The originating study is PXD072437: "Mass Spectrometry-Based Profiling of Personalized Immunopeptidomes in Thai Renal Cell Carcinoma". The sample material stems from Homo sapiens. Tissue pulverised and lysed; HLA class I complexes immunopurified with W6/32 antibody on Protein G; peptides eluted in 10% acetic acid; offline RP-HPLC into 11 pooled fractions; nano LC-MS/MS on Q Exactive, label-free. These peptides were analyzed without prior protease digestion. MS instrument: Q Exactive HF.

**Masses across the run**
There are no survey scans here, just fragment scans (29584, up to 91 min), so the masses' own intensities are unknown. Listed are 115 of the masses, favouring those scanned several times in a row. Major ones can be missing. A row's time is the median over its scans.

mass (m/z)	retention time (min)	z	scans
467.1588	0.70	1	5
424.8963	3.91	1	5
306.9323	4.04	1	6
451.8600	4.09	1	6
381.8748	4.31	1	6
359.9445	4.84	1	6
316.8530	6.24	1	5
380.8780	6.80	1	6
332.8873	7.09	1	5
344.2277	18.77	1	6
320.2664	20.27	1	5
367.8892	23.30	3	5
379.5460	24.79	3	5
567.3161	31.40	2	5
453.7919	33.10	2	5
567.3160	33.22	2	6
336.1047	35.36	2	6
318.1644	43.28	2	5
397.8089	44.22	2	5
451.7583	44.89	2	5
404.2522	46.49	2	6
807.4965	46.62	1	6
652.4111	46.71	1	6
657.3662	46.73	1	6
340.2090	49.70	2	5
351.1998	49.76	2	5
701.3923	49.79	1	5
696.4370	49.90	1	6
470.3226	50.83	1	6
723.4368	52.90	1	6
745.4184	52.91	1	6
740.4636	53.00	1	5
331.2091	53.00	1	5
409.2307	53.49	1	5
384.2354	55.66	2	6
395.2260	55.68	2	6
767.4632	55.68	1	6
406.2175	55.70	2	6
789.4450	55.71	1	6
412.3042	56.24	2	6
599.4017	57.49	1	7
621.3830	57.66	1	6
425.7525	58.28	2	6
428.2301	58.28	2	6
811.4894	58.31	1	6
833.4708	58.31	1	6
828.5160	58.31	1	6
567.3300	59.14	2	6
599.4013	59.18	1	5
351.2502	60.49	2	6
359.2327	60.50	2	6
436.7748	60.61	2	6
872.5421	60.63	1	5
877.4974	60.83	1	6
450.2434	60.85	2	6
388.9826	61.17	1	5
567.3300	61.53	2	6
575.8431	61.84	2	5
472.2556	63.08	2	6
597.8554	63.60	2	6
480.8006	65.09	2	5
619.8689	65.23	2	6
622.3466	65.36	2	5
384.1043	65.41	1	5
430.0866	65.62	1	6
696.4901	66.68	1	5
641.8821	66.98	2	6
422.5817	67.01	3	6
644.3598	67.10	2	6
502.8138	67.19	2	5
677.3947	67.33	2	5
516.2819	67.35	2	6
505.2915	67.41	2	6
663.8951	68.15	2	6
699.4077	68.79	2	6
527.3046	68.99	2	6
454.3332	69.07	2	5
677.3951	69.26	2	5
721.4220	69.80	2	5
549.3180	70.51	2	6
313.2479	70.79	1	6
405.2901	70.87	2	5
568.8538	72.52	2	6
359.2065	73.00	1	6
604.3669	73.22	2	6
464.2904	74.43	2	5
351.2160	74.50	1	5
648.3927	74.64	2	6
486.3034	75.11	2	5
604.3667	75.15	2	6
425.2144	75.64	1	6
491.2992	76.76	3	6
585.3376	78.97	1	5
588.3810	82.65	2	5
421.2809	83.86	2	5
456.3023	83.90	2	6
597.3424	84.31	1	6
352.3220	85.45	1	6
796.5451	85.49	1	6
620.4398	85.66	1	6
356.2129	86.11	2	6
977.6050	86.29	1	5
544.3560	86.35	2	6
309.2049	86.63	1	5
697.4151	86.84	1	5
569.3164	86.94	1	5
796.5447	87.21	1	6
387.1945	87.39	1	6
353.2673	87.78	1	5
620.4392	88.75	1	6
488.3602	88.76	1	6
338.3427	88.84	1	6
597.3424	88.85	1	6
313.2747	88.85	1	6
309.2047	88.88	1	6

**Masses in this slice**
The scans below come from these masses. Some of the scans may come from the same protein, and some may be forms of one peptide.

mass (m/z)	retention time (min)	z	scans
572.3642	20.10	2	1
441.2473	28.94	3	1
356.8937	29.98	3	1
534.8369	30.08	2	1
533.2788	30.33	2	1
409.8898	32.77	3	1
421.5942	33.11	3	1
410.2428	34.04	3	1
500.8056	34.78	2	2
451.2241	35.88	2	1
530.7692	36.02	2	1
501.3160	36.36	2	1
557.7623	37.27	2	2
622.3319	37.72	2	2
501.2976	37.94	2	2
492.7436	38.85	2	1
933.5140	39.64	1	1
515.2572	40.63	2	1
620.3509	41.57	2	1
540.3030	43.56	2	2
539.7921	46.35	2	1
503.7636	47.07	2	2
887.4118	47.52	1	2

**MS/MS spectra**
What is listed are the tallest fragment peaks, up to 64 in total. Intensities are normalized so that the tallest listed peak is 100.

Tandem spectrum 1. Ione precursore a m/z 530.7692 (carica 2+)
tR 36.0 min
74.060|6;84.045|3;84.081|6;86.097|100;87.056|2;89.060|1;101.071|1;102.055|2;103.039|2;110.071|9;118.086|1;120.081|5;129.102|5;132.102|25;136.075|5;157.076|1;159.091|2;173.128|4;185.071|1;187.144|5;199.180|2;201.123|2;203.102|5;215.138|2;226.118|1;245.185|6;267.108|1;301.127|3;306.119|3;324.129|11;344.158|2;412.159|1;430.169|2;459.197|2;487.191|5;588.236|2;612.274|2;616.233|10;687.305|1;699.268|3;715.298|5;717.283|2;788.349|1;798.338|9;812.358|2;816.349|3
Candidate peptides: {"GEHYEVTLL": "99%"}
From: Dipeptidyl peptidase 9 (DPP9, Q86TI2)
Peak labels:
immonium L/I 86.097
y1 132.102
b3 324.129
b5 616.233
b7-H2O 798.338
immonium H 110.071
y2 245.185
immonium T 74.060
immonium Y 136.075
b4 487.191
internal TL-CO 187.144
b6 715.298
internal VT-CO 173.128
b7 816.349
internal HY 301.127
immonium E-H2O 84.045
b3-H2O 306.119
immonium E 102.055
a4 459.197
a5 588.236
internal TL 215.138
internal VT 201.123
internal EHY 430.169
a6 687.305
internal EHY-H2O 412.159
a7 788.349
internal EH 267.108

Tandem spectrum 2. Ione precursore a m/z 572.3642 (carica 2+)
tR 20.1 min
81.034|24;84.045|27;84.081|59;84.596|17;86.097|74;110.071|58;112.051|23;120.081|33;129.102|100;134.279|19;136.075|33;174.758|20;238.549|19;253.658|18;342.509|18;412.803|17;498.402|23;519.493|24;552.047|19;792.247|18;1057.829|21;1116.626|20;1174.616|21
Candidate peptides: unidentified

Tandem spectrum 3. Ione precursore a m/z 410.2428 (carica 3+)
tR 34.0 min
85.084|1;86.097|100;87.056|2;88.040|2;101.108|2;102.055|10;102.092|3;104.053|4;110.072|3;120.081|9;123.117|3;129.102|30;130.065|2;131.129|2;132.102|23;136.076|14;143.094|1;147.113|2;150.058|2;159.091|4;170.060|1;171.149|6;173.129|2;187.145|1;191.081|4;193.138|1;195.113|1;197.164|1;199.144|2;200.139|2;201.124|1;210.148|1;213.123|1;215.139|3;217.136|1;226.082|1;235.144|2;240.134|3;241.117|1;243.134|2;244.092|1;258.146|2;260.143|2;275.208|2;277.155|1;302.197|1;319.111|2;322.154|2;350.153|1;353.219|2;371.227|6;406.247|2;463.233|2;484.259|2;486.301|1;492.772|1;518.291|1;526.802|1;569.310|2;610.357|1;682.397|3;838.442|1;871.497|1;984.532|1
Candidate peptides: {"KEIKELENLL": "90%"}
From: Golgin subfamily B member 1 (GOLGB1, Q14789)
Peak labels:
immonium L/I 86.097
y1 132.102
immonium E 102.055
b3 371.227
b2-H2O 240.134
internal EI-CO 215.139
b2 258.146
immonium N 87.056
internal EI 243.134
a1 101.108
b8-NH3++ 484.259
b3-H2O 353.219
b8++ 492.772
b8 984.532
internal EN 244.092
b5-H2O 610.357
b2-NH3 241.117
internal EN-H2O 226.082
y8++ 486.301

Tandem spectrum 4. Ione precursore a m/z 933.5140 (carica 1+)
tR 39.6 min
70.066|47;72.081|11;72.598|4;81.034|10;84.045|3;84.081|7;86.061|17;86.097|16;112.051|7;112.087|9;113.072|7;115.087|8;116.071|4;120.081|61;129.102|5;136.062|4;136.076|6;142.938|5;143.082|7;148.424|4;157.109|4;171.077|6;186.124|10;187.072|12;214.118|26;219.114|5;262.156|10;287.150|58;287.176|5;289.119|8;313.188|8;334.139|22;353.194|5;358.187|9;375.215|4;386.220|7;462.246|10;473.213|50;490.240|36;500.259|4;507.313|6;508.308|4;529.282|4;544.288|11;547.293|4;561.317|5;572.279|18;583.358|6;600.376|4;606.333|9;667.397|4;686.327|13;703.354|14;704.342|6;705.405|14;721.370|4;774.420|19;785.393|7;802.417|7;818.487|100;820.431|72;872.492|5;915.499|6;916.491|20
Candidate peptides: {"DAFRVNVI": "99%"}
From: AP-2 complex subunit mu (AP2M1, Q96CW1)
Peak labels:
y7 818.487
immonium F 120.081
b4-NH3 473.213
b4 490.240
internal VN 214.118
b3 334.139
precursor-NH3 916.491
a7 774.420
b5-NH3 572.279
immonium L/I 86.097
b6 703.354
b6-NH3 686.327
b2 187.072
immonium V 72.081
internal VN-CO 186.124
a4 462.246
immonium R-NH3 112.087
internal VNV 313.188
b7 802.417
b7-NH3 785.393
precursor-H2O 915.499
y5-NH3 583.358
internal AF 219.114
internal AFR 375.215
y5 600.376

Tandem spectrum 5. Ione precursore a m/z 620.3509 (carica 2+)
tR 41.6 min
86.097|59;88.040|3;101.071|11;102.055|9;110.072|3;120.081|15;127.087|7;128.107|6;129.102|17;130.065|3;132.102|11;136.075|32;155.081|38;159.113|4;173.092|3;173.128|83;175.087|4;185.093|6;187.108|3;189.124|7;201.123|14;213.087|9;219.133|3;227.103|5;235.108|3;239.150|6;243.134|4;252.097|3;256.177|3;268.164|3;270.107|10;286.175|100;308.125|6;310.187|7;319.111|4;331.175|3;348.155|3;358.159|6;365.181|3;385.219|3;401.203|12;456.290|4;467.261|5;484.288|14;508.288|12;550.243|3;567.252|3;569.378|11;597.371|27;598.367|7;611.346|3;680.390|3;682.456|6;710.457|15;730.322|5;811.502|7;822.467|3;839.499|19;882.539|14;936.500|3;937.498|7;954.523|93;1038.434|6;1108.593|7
Candidate peptides: {"REVVILEDPGL": "98%"}
From: Tensin-2 (TNS2, Q63HR2)
Peak labels:
y3 286.175
b8 954.523
immonium L/I 86.097
internal PG 155.081
b5 597.371
b7 839.499
b6 710.457
b4 484.288
y4 401.203
a5 569.378
y1 132.102
internal DPG 270.107
internal DP 213.087
immonium E 102.055
a7 811.502
b10 1108.593
y2 189.124
b8-NH3 937.498
internal PG-CO 127.087
internal DP-CO 185.093
internal LED 358.159
a6 682.456
b4-NH3 467.261
a4 456.290
internal LE 243.134
y3-H2O 268.164
b3 385.219
precursor-H2O++ 611.346
b7-NH3 822.467
immonium D 88.040

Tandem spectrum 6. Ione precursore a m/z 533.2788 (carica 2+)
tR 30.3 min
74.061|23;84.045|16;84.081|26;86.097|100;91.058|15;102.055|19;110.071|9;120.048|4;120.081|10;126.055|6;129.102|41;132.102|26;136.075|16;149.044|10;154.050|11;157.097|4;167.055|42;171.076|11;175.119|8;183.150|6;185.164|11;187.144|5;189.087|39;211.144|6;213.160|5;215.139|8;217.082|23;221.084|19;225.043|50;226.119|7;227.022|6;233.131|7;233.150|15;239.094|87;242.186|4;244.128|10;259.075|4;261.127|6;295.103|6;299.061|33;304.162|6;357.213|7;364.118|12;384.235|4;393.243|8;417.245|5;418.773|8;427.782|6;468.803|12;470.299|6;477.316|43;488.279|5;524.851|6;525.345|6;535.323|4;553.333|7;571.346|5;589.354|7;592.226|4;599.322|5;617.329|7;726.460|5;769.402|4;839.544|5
Candidate peptides: {"SEM(ox)IDKLTL": "99%"}
From: ATP synthase F(1) complex subunit gamma, mitochondrial (ATP5F1C, P36542)
Peak labels:
immonium L/I 86.097
a2 189.087
immonium K-NH3 84.081
y1 132.102
b2 217.082
immonium T 74.061
immonium E 102.055
immonium E-H2O 84.045
y2 233.150
b3 364.118
y2-H2O 215.139
y5 589.354
internal IDK 357.213
internal IDKL 470.299
y5-H2O 571.346
b5 592.226

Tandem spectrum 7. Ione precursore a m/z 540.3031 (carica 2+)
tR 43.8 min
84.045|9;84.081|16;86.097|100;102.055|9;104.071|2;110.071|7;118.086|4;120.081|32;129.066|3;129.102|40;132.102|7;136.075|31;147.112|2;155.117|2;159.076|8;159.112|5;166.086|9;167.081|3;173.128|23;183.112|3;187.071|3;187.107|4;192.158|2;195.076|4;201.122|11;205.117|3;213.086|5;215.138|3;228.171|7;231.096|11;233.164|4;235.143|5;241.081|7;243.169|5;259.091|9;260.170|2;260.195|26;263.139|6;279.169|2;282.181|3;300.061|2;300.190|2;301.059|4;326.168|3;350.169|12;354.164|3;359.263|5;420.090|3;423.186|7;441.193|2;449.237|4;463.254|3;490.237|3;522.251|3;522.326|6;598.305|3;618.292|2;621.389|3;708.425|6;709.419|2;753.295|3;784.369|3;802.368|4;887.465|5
Candidate peptides: {"EEISVYVKL": "99%"}
From: Melanoma inhibitory activity protein 2 (MIA2, Q96PC5)
Peak labels:
immonium L/I 86.097
immonium Y 136.075
y2 260.195
internal IS-CO 173.128
immonium K-NH3 84.081
internal SVY 350.169
a2 231.096
internal IS 201.122
b2 259.091
immonium E-H2O 84.045
a1 102.055
b2-H2O 241.081
internal VK 228.171
y1 132.102
internal VY 263.139
y4 522.326
y6 708.425
internal VY-CO 235.143
y3 359.263
internal SV-CO 159.112
y2-NH3 243.169
internal SVYV 449.237
internal SV 187.107
b3-H2O 354.164
internal IS-H2O 183.112
y5 621.389
internal ISVY 463.254
internal ISV-H2O 282.181
internal ISV 300.190
b4-H2O 441.193

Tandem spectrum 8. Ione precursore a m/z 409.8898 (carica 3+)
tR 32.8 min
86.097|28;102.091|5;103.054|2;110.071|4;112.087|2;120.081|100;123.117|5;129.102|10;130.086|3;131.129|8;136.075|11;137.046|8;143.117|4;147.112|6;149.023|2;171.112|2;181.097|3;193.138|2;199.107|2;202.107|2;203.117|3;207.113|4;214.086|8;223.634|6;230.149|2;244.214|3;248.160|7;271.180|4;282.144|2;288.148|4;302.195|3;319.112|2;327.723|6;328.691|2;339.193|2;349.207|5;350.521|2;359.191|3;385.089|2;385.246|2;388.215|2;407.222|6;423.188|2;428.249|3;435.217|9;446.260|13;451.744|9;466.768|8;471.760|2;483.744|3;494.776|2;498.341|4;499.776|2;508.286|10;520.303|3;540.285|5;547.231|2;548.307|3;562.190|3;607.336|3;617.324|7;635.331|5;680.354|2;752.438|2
Candidate peptides: {"RMFLSFPTTK": "99%"}
From: Hemoglobin subunit alpha (HBA1, P69905) (or a close relative)
Peak labels:
immonium F 120.081
immonium L/I 86.097
y4 446.260
y1-H2O 129.102
b3 435.217
b5-H2O 617.324
y2 248.160
y4++ 223.634
y1 147.112
a3 407.222
b5 635.331
y3 349.207
b2 288.148
y4-H2O 428.249
a5 607.336
y1-NH3 130.086
internal PT-H2O 181.097
y2-H2O 230.149
internal PT 199.107
immonium R-NH3 112.087
y6 680.354
internal PT-CO 171.112

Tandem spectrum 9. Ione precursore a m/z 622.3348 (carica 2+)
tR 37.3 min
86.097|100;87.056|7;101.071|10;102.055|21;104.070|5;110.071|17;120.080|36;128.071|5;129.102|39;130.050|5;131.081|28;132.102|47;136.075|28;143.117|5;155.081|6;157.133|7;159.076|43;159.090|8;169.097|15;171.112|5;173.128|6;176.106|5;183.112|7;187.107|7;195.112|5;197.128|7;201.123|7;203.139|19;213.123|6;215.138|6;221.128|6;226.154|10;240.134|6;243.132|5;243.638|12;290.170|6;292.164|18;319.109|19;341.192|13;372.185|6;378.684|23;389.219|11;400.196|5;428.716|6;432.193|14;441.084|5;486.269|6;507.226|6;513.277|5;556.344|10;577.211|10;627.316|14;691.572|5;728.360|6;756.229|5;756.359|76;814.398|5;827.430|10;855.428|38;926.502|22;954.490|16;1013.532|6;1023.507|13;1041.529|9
Candidate peptides: {"RENLNEVVSAL": "99%"}
From: LysM and putative peptidoglycan-binding domain-containing protein 3 (LYSMD3, Q7Z3D4)
Peak labels:
immonium L/I 86.097
b6 756.359
y1 132.102
b7 855.428
b6++ 378.684
a8 926.502
immonium E 102.055
y2 203.139
b8 954.490
b5 627.316
b9-H2O 1023.507
a7 827.430
b9 1041.529
immonium N 87.056
a9 1013.532
y3 290.170
b3 400.196
b4 513.277

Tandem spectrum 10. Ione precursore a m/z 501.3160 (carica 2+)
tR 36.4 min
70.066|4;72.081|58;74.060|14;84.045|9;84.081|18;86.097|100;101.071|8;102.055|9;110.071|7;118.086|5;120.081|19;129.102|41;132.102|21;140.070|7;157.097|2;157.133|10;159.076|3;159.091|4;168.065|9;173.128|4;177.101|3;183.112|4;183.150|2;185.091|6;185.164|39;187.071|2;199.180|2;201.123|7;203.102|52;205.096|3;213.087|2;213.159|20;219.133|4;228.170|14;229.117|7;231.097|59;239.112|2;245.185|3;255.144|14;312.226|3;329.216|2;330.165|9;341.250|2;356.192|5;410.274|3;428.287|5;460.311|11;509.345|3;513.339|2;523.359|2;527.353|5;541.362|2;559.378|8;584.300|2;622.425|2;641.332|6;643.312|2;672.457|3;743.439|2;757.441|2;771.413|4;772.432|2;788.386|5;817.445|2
Candidate peptides: {"TEVIVKSIL": "99%"}
From: Ventricular zone-expressed PH domain-containing protein homolog 1 (VEPH1, Q14D04)
Peak labels:
immonium L/I 86.097
b2 231.097
immonium V 72.081
a2 203.102
internal VI-CO 185.164
y1 132.102
internal VI 213.159
immonium K-NH3 84.081
a1 74.060
internal VK 228.170
y4 460.311
b3 330.165
immonium E-H2O 84.045
immonium E 102.055
y5 559.378
internal SI 201.123
internal EV 229.117
internal IVKS 428.287
internal SI-CO 173.128
internal SI-H2O 183.112
internal VIV 312.226
y6 672.457
y2 245.185
b2-H2O 213.087
b7 757.441
internal KSI 329.216

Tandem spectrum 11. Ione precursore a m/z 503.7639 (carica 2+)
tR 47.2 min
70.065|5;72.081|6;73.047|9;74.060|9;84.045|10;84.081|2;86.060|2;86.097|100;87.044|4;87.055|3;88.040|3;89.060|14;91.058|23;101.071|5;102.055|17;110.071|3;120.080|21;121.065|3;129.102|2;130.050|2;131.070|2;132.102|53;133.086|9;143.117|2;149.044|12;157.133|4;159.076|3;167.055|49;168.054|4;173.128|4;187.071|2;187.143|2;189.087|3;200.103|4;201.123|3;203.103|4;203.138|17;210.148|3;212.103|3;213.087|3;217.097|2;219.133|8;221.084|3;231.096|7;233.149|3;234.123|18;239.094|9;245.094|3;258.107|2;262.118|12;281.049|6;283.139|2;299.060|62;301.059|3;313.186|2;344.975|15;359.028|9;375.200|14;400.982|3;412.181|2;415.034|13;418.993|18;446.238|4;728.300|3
Candidate peptides: {"NFLAQTEAL": "60%", "something else": "40%"}
From: Glucose-6-phosphate isomerase (GPI, P06744), if the peptide is right
Peak labels:
immonium L/I 86.097
y1 132.102
immonium F 120.080
a2 234.123
y2 203.138
immonium E 102.055
b3 375.200
b2 262.118
immonium E-H2O 84.045
immonium T 74.060
immonium Q 101.071
b4 446.238
b2-NH3 245.094
a1 87.055
internal LAQ 313.186

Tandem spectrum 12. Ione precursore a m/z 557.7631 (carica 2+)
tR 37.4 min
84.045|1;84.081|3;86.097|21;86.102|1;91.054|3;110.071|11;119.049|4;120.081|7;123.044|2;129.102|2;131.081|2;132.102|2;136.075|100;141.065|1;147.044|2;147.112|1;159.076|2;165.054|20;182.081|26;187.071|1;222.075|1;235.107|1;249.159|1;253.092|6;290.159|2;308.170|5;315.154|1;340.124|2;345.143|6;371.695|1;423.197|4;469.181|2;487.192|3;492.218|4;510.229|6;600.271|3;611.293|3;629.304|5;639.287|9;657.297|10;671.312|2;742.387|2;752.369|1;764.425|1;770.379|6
Candidate peptides: {"AVHDSFLYY": "99%"}
From: Low-density lipoprotein receptor-related protein 2 (LRP2, P98164)
Peak labels:
immonium Y 136.075
y1 182.081
immonium L/I 86.097
immonium H 110.071
b6 657.297
b6-H2O 639.287
immonium F 120.081
internal HD 253.092
y2 345.143
b7 770.379
b5 510.229
b3 308.170
a6 629.304
b4 423.197
b5-H2O 492.218
internal HDSF 487.192
a7 742.387
internal HDS 340.124
b3-H2O 290.159
internal SF 235.107
b7-H2O 752.369

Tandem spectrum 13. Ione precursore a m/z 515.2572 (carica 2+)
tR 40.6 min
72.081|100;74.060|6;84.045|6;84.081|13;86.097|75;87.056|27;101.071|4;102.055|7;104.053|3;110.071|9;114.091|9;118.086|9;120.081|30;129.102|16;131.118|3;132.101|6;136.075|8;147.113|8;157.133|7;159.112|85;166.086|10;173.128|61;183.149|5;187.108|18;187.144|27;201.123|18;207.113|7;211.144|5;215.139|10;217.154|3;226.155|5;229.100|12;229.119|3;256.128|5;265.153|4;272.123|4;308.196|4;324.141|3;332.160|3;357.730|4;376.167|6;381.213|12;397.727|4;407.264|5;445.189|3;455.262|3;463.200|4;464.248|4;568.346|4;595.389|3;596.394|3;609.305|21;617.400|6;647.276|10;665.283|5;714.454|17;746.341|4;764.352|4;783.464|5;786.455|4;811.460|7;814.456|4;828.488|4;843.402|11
Candidate peptides: {"SVSFPMFSK": "90%"}
From: Glutathione peroxidase 7 (GPX7, Q96SL4)
Peak labels:
immonium V 72.081
a2 159.112
immonium F 120.081
y5 609.305
b2 187.108
y1-H2O 129.102
immonium K-NH3 84.081
y3 381.213
y7 843.402
y1 147.113
internal FPM 376.167
b3-H2O 256.128
internal SFPM 463.200
immonium M 104.053
internal SFP 332.160

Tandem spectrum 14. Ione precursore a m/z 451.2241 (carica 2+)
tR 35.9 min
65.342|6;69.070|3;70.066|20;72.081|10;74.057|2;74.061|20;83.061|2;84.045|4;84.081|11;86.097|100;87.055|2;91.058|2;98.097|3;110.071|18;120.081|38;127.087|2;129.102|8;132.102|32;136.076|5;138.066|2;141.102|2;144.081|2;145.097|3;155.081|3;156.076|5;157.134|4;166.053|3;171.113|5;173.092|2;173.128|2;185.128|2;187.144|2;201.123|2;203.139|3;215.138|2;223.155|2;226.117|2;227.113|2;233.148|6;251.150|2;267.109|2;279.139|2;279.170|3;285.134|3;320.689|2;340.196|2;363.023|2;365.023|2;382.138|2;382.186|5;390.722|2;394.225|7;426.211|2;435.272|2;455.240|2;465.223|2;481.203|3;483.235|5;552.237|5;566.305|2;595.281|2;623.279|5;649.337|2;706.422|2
Candidate peptides: {"HEDVAAFL": "98%"}
From: Ankyrin-3 (ANK3, Q12955)
Peak labels:
immonium L/I 86.097
immonium F 120.081
y1 132.102
immonium H 110.071
immonium V 72.081
b5 552.237
internal VA 171.113
b6 623.279
immonium E-H2O 84.045
y2 279.170
b4 481.203
b3 382.138
b2 267.109
a6 595.281

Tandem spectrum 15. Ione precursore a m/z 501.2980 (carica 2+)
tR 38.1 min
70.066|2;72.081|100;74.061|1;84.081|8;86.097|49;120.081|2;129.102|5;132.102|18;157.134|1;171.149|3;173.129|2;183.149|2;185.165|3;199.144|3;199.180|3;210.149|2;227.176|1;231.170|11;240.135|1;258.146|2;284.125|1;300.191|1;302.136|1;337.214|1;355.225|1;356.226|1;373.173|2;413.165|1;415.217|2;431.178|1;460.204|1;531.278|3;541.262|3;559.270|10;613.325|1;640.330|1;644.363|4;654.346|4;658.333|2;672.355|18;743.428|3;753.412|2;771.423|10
Candidate peptides: {"KEDSVIVVL": "99%"}
From: Alpha-1,3-mannosyl-glycoprotein 4-beta-N-acetylglucosaminyltransferase B (MGAT4B, Q9UQ53)
Peak labels:
immonium V 72.081
immonium L/I 86.097
b6 672.355
y1 132.102
y2 231.170
b7 771.423
b5 559.270
immonium K-NH3 84.081
a6 644.363
b6-H2O 654.346
a7 743.428
b5-H2O 541.262
a5 531.278
internal VV-CO 171.149
internal VV 199.144
b7-H2O 753.412
internal DSVI 415.217
b3 373.173
b2 258.146
internal DSV 302.136
internal DSV-H2O 284.125
internal EDSV 431.178
b2-H2O 240.135
b4 460.204
internal SVI 300.191

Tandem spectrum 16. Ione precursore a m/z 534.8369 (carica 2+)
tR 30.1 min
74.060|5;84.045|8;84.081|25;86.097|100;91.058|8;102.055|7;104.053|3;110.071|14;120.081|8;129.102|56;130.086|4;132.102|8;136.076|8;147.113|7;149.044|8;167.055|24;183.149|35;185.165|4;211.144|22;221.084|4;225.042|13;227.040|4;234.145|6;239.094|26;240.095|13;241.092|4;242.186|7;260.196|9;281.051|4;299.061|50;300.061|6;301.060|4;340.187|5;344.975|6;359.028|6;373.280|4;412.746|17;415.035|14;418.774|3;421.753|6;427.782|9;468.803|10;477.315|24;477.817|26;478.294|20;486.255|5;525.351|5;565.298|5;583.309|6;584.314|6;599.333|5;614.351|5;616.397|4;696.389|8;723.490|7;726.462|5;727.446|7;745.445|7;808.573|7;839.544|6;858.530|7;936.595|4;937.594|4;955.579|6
Candidate peptides: {"LPLEKDLKI": "99%"}
From: Dysferlin (DYSF, O75923)
Peak labels:
immonium L/I 86.097
a2 183.149
immonium K-NH3 84.081
b2 211.144
y8++ 478.294
y2 260.196
immonium E-H2O 84.045
y1 132.102
b6 696.389
y7 858.530
y6 745.445
immonium E 102.055
y2-H2O 242.186
y8 955.579
internal PLEKD 583.309
internal LEKD 486.255
b6-NH3++ 340.187
y3 373.280
y5 616.397

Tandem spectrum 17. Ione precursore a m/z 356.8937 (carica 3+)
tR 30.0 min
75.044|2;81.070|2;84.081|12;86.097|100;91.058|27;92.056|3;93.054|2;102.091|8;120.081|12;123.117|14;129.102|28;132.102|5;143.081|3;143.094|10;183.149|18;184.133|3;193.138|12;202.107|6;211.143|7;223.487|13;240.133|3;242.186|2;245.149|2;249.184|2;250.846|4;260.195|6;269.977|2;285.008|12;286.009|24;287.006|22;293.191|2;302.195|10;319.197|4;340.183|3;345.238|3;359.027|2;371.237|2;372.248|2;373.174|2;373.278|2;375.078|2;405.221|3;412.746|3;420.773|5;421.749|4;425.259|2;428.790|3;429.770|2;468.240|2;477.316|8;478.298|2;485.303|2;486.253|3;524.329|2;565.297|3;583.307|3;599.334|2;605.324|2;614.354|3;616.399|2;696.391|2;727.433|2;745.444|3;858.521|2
Same neutral mass as scan 16, in a different charge state and at about the same time. Recurring here: that scan's b6, y1, y2, y3, y5, y6, y7 and y8++.
Candidate peptides: {"LPLEKDLKI": "99%"}
From: Dysferlin (DYSF, O75923)
Peak labels:
immonium L/I 86.097
a2 183.149
immonium K-NH3 84.081
b2 211.143
y2 260.195
y1 132.102
y8+++ 319.197
y6 745.444
b6-NH3++ 340.183
internal LEKD 486.253
internal PLEKD 583.307
y3 373.278
y6-H2O 727.433
y8++ 478.298
y2-H2O 242.186
y7 858.521
b6 696.391
y5 616.399
y7++ 429.770

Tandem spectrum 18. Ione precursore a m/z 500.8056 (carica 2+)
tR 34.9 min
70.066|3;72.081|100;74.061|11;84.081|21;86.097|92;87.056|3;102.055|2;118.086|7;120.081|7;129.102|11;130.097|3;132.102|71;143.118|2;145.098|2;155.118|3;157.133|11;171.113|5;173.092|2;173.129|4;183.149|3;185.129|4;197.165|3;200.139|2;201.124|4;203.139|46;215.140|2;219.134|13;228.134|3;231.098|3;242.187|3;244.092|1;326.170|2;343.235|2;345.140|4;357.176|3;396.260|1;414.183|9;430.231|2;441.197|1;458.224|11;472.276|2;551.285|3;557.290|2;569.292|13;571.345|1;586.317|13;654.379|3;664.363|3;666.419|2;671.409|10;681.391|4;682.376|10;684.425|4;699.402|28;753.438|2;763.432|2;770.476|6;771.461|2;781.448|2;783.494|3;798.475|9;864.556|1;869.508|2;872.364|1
Candidate peptides: {"KLTENLVAL": "99%"}
From: Cyclin-dependent kinase 17 (CDK17, Q00537) (or a close relative)
Peak labels:
immonium V 72.081
immonium L/I 86.097
y1 132.102
y2 203.139
b6 699.402
immonium K-NH3 84.081
b5 586.317
b5-NH3 569.292
immonium T 74.061
internal LTEN 458.224
b6-NH3 682.376
a6 671.409
b7 798.475
a7 770.476
internal VA 171.113
internal TEN 345.140
b6-H2O 681.391
y2-H2O 185.129
internal NL 228.134
b2 242.187
internal ENL 357.176
immonium N 87.056
internal TE 231.098
b4 472.276
internal NL-CO 200.139
immonium E 102.055
internal VA-CO 143.118
b3 343.235
b7-NH3 781.448
b8 869.508
internal LT 215.140
internal EN 244.092

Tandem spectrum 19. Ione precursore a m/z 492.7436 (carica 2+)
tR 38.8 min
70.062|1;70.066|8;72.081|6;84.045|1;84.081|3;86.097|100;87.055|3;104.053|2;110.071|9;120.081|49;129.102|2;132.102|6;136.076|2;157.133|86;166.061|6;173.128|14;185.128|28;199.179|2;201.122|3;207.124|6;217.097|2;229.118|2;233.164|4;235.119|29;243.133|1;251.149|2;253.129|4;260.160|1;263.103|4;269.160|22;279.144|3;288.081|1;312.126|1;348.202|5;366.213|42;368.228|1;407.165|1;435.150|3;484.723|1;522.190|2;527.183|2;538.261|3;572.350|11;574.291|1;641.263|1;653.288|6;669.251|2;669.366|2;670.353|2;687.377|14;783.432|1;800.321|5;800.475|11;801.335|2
Candidate peptides: {"ALFDGDPHL": "99%"}
From: Protein prune homolog 2 (PRUNE2, Q8WUY3)
Peak labels:
immonium L/I 86.097
a2 157.133
immonium F 120.081
y3 366.213
internal PH 235.119
b2 185.128
y2 269.160
immonium H 110.071
immonium P 70.066
y6 653.288
y1 132.102
internal PH-CO 207.124
y3-H2O 348.202
internal FD 263.103
y5 538.261
internal FDGD 435.150
y2-H2O 251.149
internal DGD 288.081
internal GDPH 407.165

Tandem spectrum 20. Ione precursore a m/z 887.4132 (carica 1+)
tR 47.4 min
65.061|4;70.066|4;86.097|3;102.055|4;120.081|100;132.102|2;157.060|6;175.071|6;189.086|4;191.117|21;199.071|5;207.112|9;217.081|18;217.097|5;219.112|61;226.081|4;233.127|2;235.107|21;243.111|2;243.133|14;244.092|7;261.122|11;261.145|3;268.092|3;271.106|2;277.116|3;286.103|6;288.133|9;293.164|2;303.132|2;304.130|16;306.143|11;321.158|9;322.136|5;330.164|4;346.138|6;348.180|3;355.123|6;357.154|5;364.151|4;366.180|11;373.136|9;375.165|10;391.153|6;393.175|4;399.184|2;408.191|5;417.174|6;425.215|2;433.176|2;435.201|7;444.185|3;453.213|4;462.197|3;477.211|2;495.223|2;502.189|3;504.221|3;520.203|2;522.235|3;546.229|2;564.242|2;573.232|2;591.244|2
Candidate peptides: {"FAFSSSEL": "95%"}
From: Protein prune homolog 2 (PRUNE2, Q8WUY3)
Peak labels:
immonium F 120.081
b2 219.112
internal FS 235.107
a2 191.117
internal SE 217.081
internal FSS-H2O 304.130
y2-H2O 243.133
b3 366.180
internal AFS 306.143
internal AFS-H2O 288.133
internal FS-CO 207.112
y4 435.201
internal SS-H2O 157.060
internal SS 175.071
internal SE-H2O 199.071
internal FS-H2O 217.097
internal FSS 322.136
b4 453.213
internal SE-CO 189.086
internal AFSS 393.175
y3-H2O 330.164
immonium E 102.055
y2 261.145
immonium L/I 86.097
y3 348.180
y5-H2O 504.221
y5 522.235
y1 132.102
a4 425.215

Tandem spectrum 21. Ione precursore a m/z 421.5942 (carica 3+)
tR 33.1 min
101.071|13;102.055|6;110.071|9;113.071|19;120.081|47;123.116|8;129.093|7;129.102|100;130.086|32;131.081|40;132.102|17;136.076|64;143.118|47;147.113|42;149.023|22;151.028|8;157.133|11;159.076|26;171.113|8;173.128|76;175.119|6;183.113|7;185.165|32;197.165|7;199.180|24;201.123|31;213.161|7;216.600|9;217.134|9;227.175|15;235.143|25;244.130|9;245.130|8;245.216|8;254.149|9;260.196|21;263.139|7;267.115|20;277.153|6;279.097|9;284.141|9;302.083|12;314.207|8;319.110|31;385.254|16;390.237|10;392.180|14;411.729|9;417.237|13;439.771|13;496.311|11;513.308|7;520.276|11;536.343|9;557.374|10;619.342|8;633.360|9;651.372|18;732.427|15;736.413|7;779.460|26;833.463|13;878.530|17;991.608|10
Candidate peptides: {"ASILVKDYILK": "99%"}
From: Serine/threonine-protein phosphatase 6 regulatory ankyrin repeat subunit A (ANKRD28, O15084)
Peak labels:
y1-H2O 129.102
immonium Y 136.076
y1 147.113
a2 131.081
y1-NH3 130.086
y6 779.460
b2 159.076
y2 260.196
y5 651.372
y7 878.530
internal DYI 392.180
y7++ 439.771
y8++ 496.311
internal KDYI 520.276
y6++ 390.237
y8 991.608
y4 536.343
y5-H2O 633.360
b3-H2O 254.149
internal SIL 314.207

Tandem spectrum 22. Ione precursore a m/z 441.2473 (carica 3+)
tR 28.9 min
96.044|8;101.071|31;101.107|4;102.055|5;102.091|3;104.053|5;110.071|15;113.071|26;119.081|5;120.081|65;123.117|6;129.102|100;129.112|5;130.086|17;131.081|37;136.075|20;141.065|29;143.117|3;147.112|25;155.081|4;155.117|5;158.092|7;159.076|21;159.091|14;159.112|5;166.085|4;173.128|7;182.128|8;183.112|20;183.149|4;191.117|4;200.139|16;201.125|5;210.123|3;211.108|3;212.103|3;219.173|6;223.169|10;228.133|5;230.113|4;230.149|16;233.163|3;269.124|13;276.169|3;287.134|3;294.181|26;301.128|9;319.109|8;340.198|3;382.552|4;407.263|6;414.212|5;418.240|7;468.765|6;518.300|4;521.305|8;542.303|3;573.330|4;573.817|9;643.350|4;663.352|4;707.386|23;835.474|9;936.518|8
Candidate peptides: {"GTQVTKWNLFK": "99%"}
From: Low-density lipoprotein receptor-related protein 2 (LRP2, P98164)
Peak labels:
y1-H2O 129.102
immonium F 120.081
a2 131.081
immonium Q 101.071
b2-H2O 141.065
y2 294.181
y1 147.112
y5 707.386
b2 159.076
y1-NH3 130.086
internal TK 230.149
internal QV-CO 200.139
immonium W 159.091
b3-H2O 269.124
internal WN 301.128
y9-NH3++ 573.817
y6 835.474
y4 521.305
y7 936.518
y6++ 418.240
y3 407.263
y7++ 468.765
internal WNL 414.212
internal QV 228.133
immonium K 101.107
internal TQ 230.113
y9-H2O++ 573.330
y8++ 518.300
internal TQ-H2O 212.103
b3 287.134
y2-H2O 276.169
internal KWNL 542.303

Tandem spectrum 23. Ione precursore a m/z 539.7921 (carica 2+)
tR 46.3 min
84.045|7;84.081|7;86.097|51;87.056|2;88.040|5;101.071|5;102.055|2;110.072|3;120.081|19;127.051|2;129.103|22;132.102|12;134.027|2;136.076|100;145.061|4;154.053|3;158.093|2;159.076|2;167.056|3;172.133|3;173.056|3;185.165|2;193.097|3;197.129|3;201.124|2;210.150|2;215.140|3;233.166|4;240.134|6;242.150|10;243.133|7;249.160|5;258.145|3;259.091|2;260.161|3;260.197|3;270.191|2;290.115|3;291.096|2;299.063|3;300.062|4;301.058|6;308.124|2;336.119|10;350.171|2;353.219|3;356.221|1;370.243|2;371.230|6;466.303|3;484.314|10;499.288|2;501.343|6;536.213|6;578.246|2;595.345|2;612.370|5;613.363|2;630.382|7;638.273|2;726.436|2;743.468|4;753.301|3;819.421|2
Candidate peptides: {"DGYLEKLQI": "99%"}
From: Cyclin-dependent kinase 17 (CDK17, Q00537)
Peak labels:
immonium Y 136.076
immonium L/I 86.097
y1 132.102
y2-H2O 242.150
b3 336.119
y4-NH3 484.314
immonium K-NH3 84.081
immonium E-H2O 84.045
y5 630.382
y2-NH3 243.133
internal LEK 371.230
y4 501.343
internal EK-H2O 240.134
a1 88.040
y5-H2O 612.370
immonium Q 101.071
y6 743.468
a2 145.061
y2 260.161
b2 173.056
internal EK 258.145
internal LEK-H2O 353.219
y5-NH3 613.363
b7 819.421
a3 308.124
internal EKLQ 499.288
y6-NH3 726.436
internal KLQ 370.243
immonium E 102.055
b5 578.246
y3-NH3 356.221

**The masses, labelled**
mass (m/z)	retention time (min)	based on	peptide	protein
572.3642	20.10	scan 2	no label	-
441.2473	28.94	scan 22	GTQVTKWNLFK	LRP2
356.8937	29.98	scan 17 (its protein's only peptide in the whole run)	LPLEKDLKI	DYSF (rests on one peptide)
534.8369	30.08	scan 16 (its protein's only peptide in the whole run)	LPLEKDLKI	DYSF (rests on one peptide)
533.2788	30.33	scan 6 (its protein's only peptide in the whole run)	SEM(ox)IDKLTL	ATP5F1C (rests on one peptide)
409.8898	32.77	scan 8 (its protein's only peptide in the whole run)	RMFLSFPTTK	HBA1 (or a close relative) (rests on one peptide)
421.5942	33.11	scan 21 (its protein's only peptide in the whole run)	ASILVKDYILK	ANKRD28 (rests on one peptide)
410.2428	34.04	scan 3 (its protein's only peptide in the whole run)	KEIKELENLL	GOLGB1 (rests on one peptide)
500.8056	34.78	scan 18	KLTENLVAL	CDK17 (or a close relative)
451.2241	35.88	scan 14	HEDVAAFL	ANK3
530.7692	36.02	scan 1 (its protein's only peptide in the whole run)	GEHYEVTLL	DPP9 (rests on one peptide)
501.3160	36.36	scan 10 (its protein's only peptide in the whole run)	TEVIVKSIL	VEPH1 (rests on one peptide)
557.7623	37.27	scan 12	AVHDSFLYY	LRP2
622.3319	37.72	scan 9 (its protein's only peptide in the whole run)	RENLNEVVSAL	LYSMD3 (rests on one peptide)
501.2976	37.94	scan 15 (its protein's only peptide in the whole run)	KEDSVIVVL	MGAT4B (rests on one peptide)
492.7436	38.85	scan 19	ALFDGDPHL	PRUNE2
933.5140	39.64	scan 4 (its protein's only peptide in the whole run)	DAFRVNVI	AP2M1 (rests on one peptide)
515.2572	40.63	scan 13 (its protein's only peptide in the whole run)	SVSFPMFSK	GPX7 (rests on one peptide)
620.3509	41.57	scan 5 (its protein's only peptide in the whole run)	REVVILEDPGL	TNS2 (rests on one peptide)
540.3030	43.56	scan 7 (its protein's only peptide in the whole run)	EEISVYVKL	MIA2 (rests on one peptide)
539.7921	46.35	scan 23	DGYLEKLQI	CDK17
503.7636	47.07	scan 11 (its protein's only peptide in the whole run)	NFLAQTEAL (uncertain)	GPI, if the peptide is right (rests on one peptide)
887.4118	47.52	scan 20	FAFSSSEL	PRUNE2

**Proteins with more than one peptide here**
- Scans 12 and 22: 2 peptides of Low-density lipoprotein receptor-related protein 2 (LRP2, P98164). These scans cover residues 1967-1975 and 4574-4584 of its 4655 residues.
- Scans 18 and 23: 2 peptides of Cyclin-dependent kinase 17 (CDK17, Q00537). These scans cover residues 155-163 and 212-220 of its 523 residues. 1 of the peptides could also come from a close relative.
- Scans 19 and 20: 2 peptides of Protein prune homolog 2 (PRUNE2, Q8WUY3). These scans cover residues 841-848 and 2265-2273 of its 3088 residues.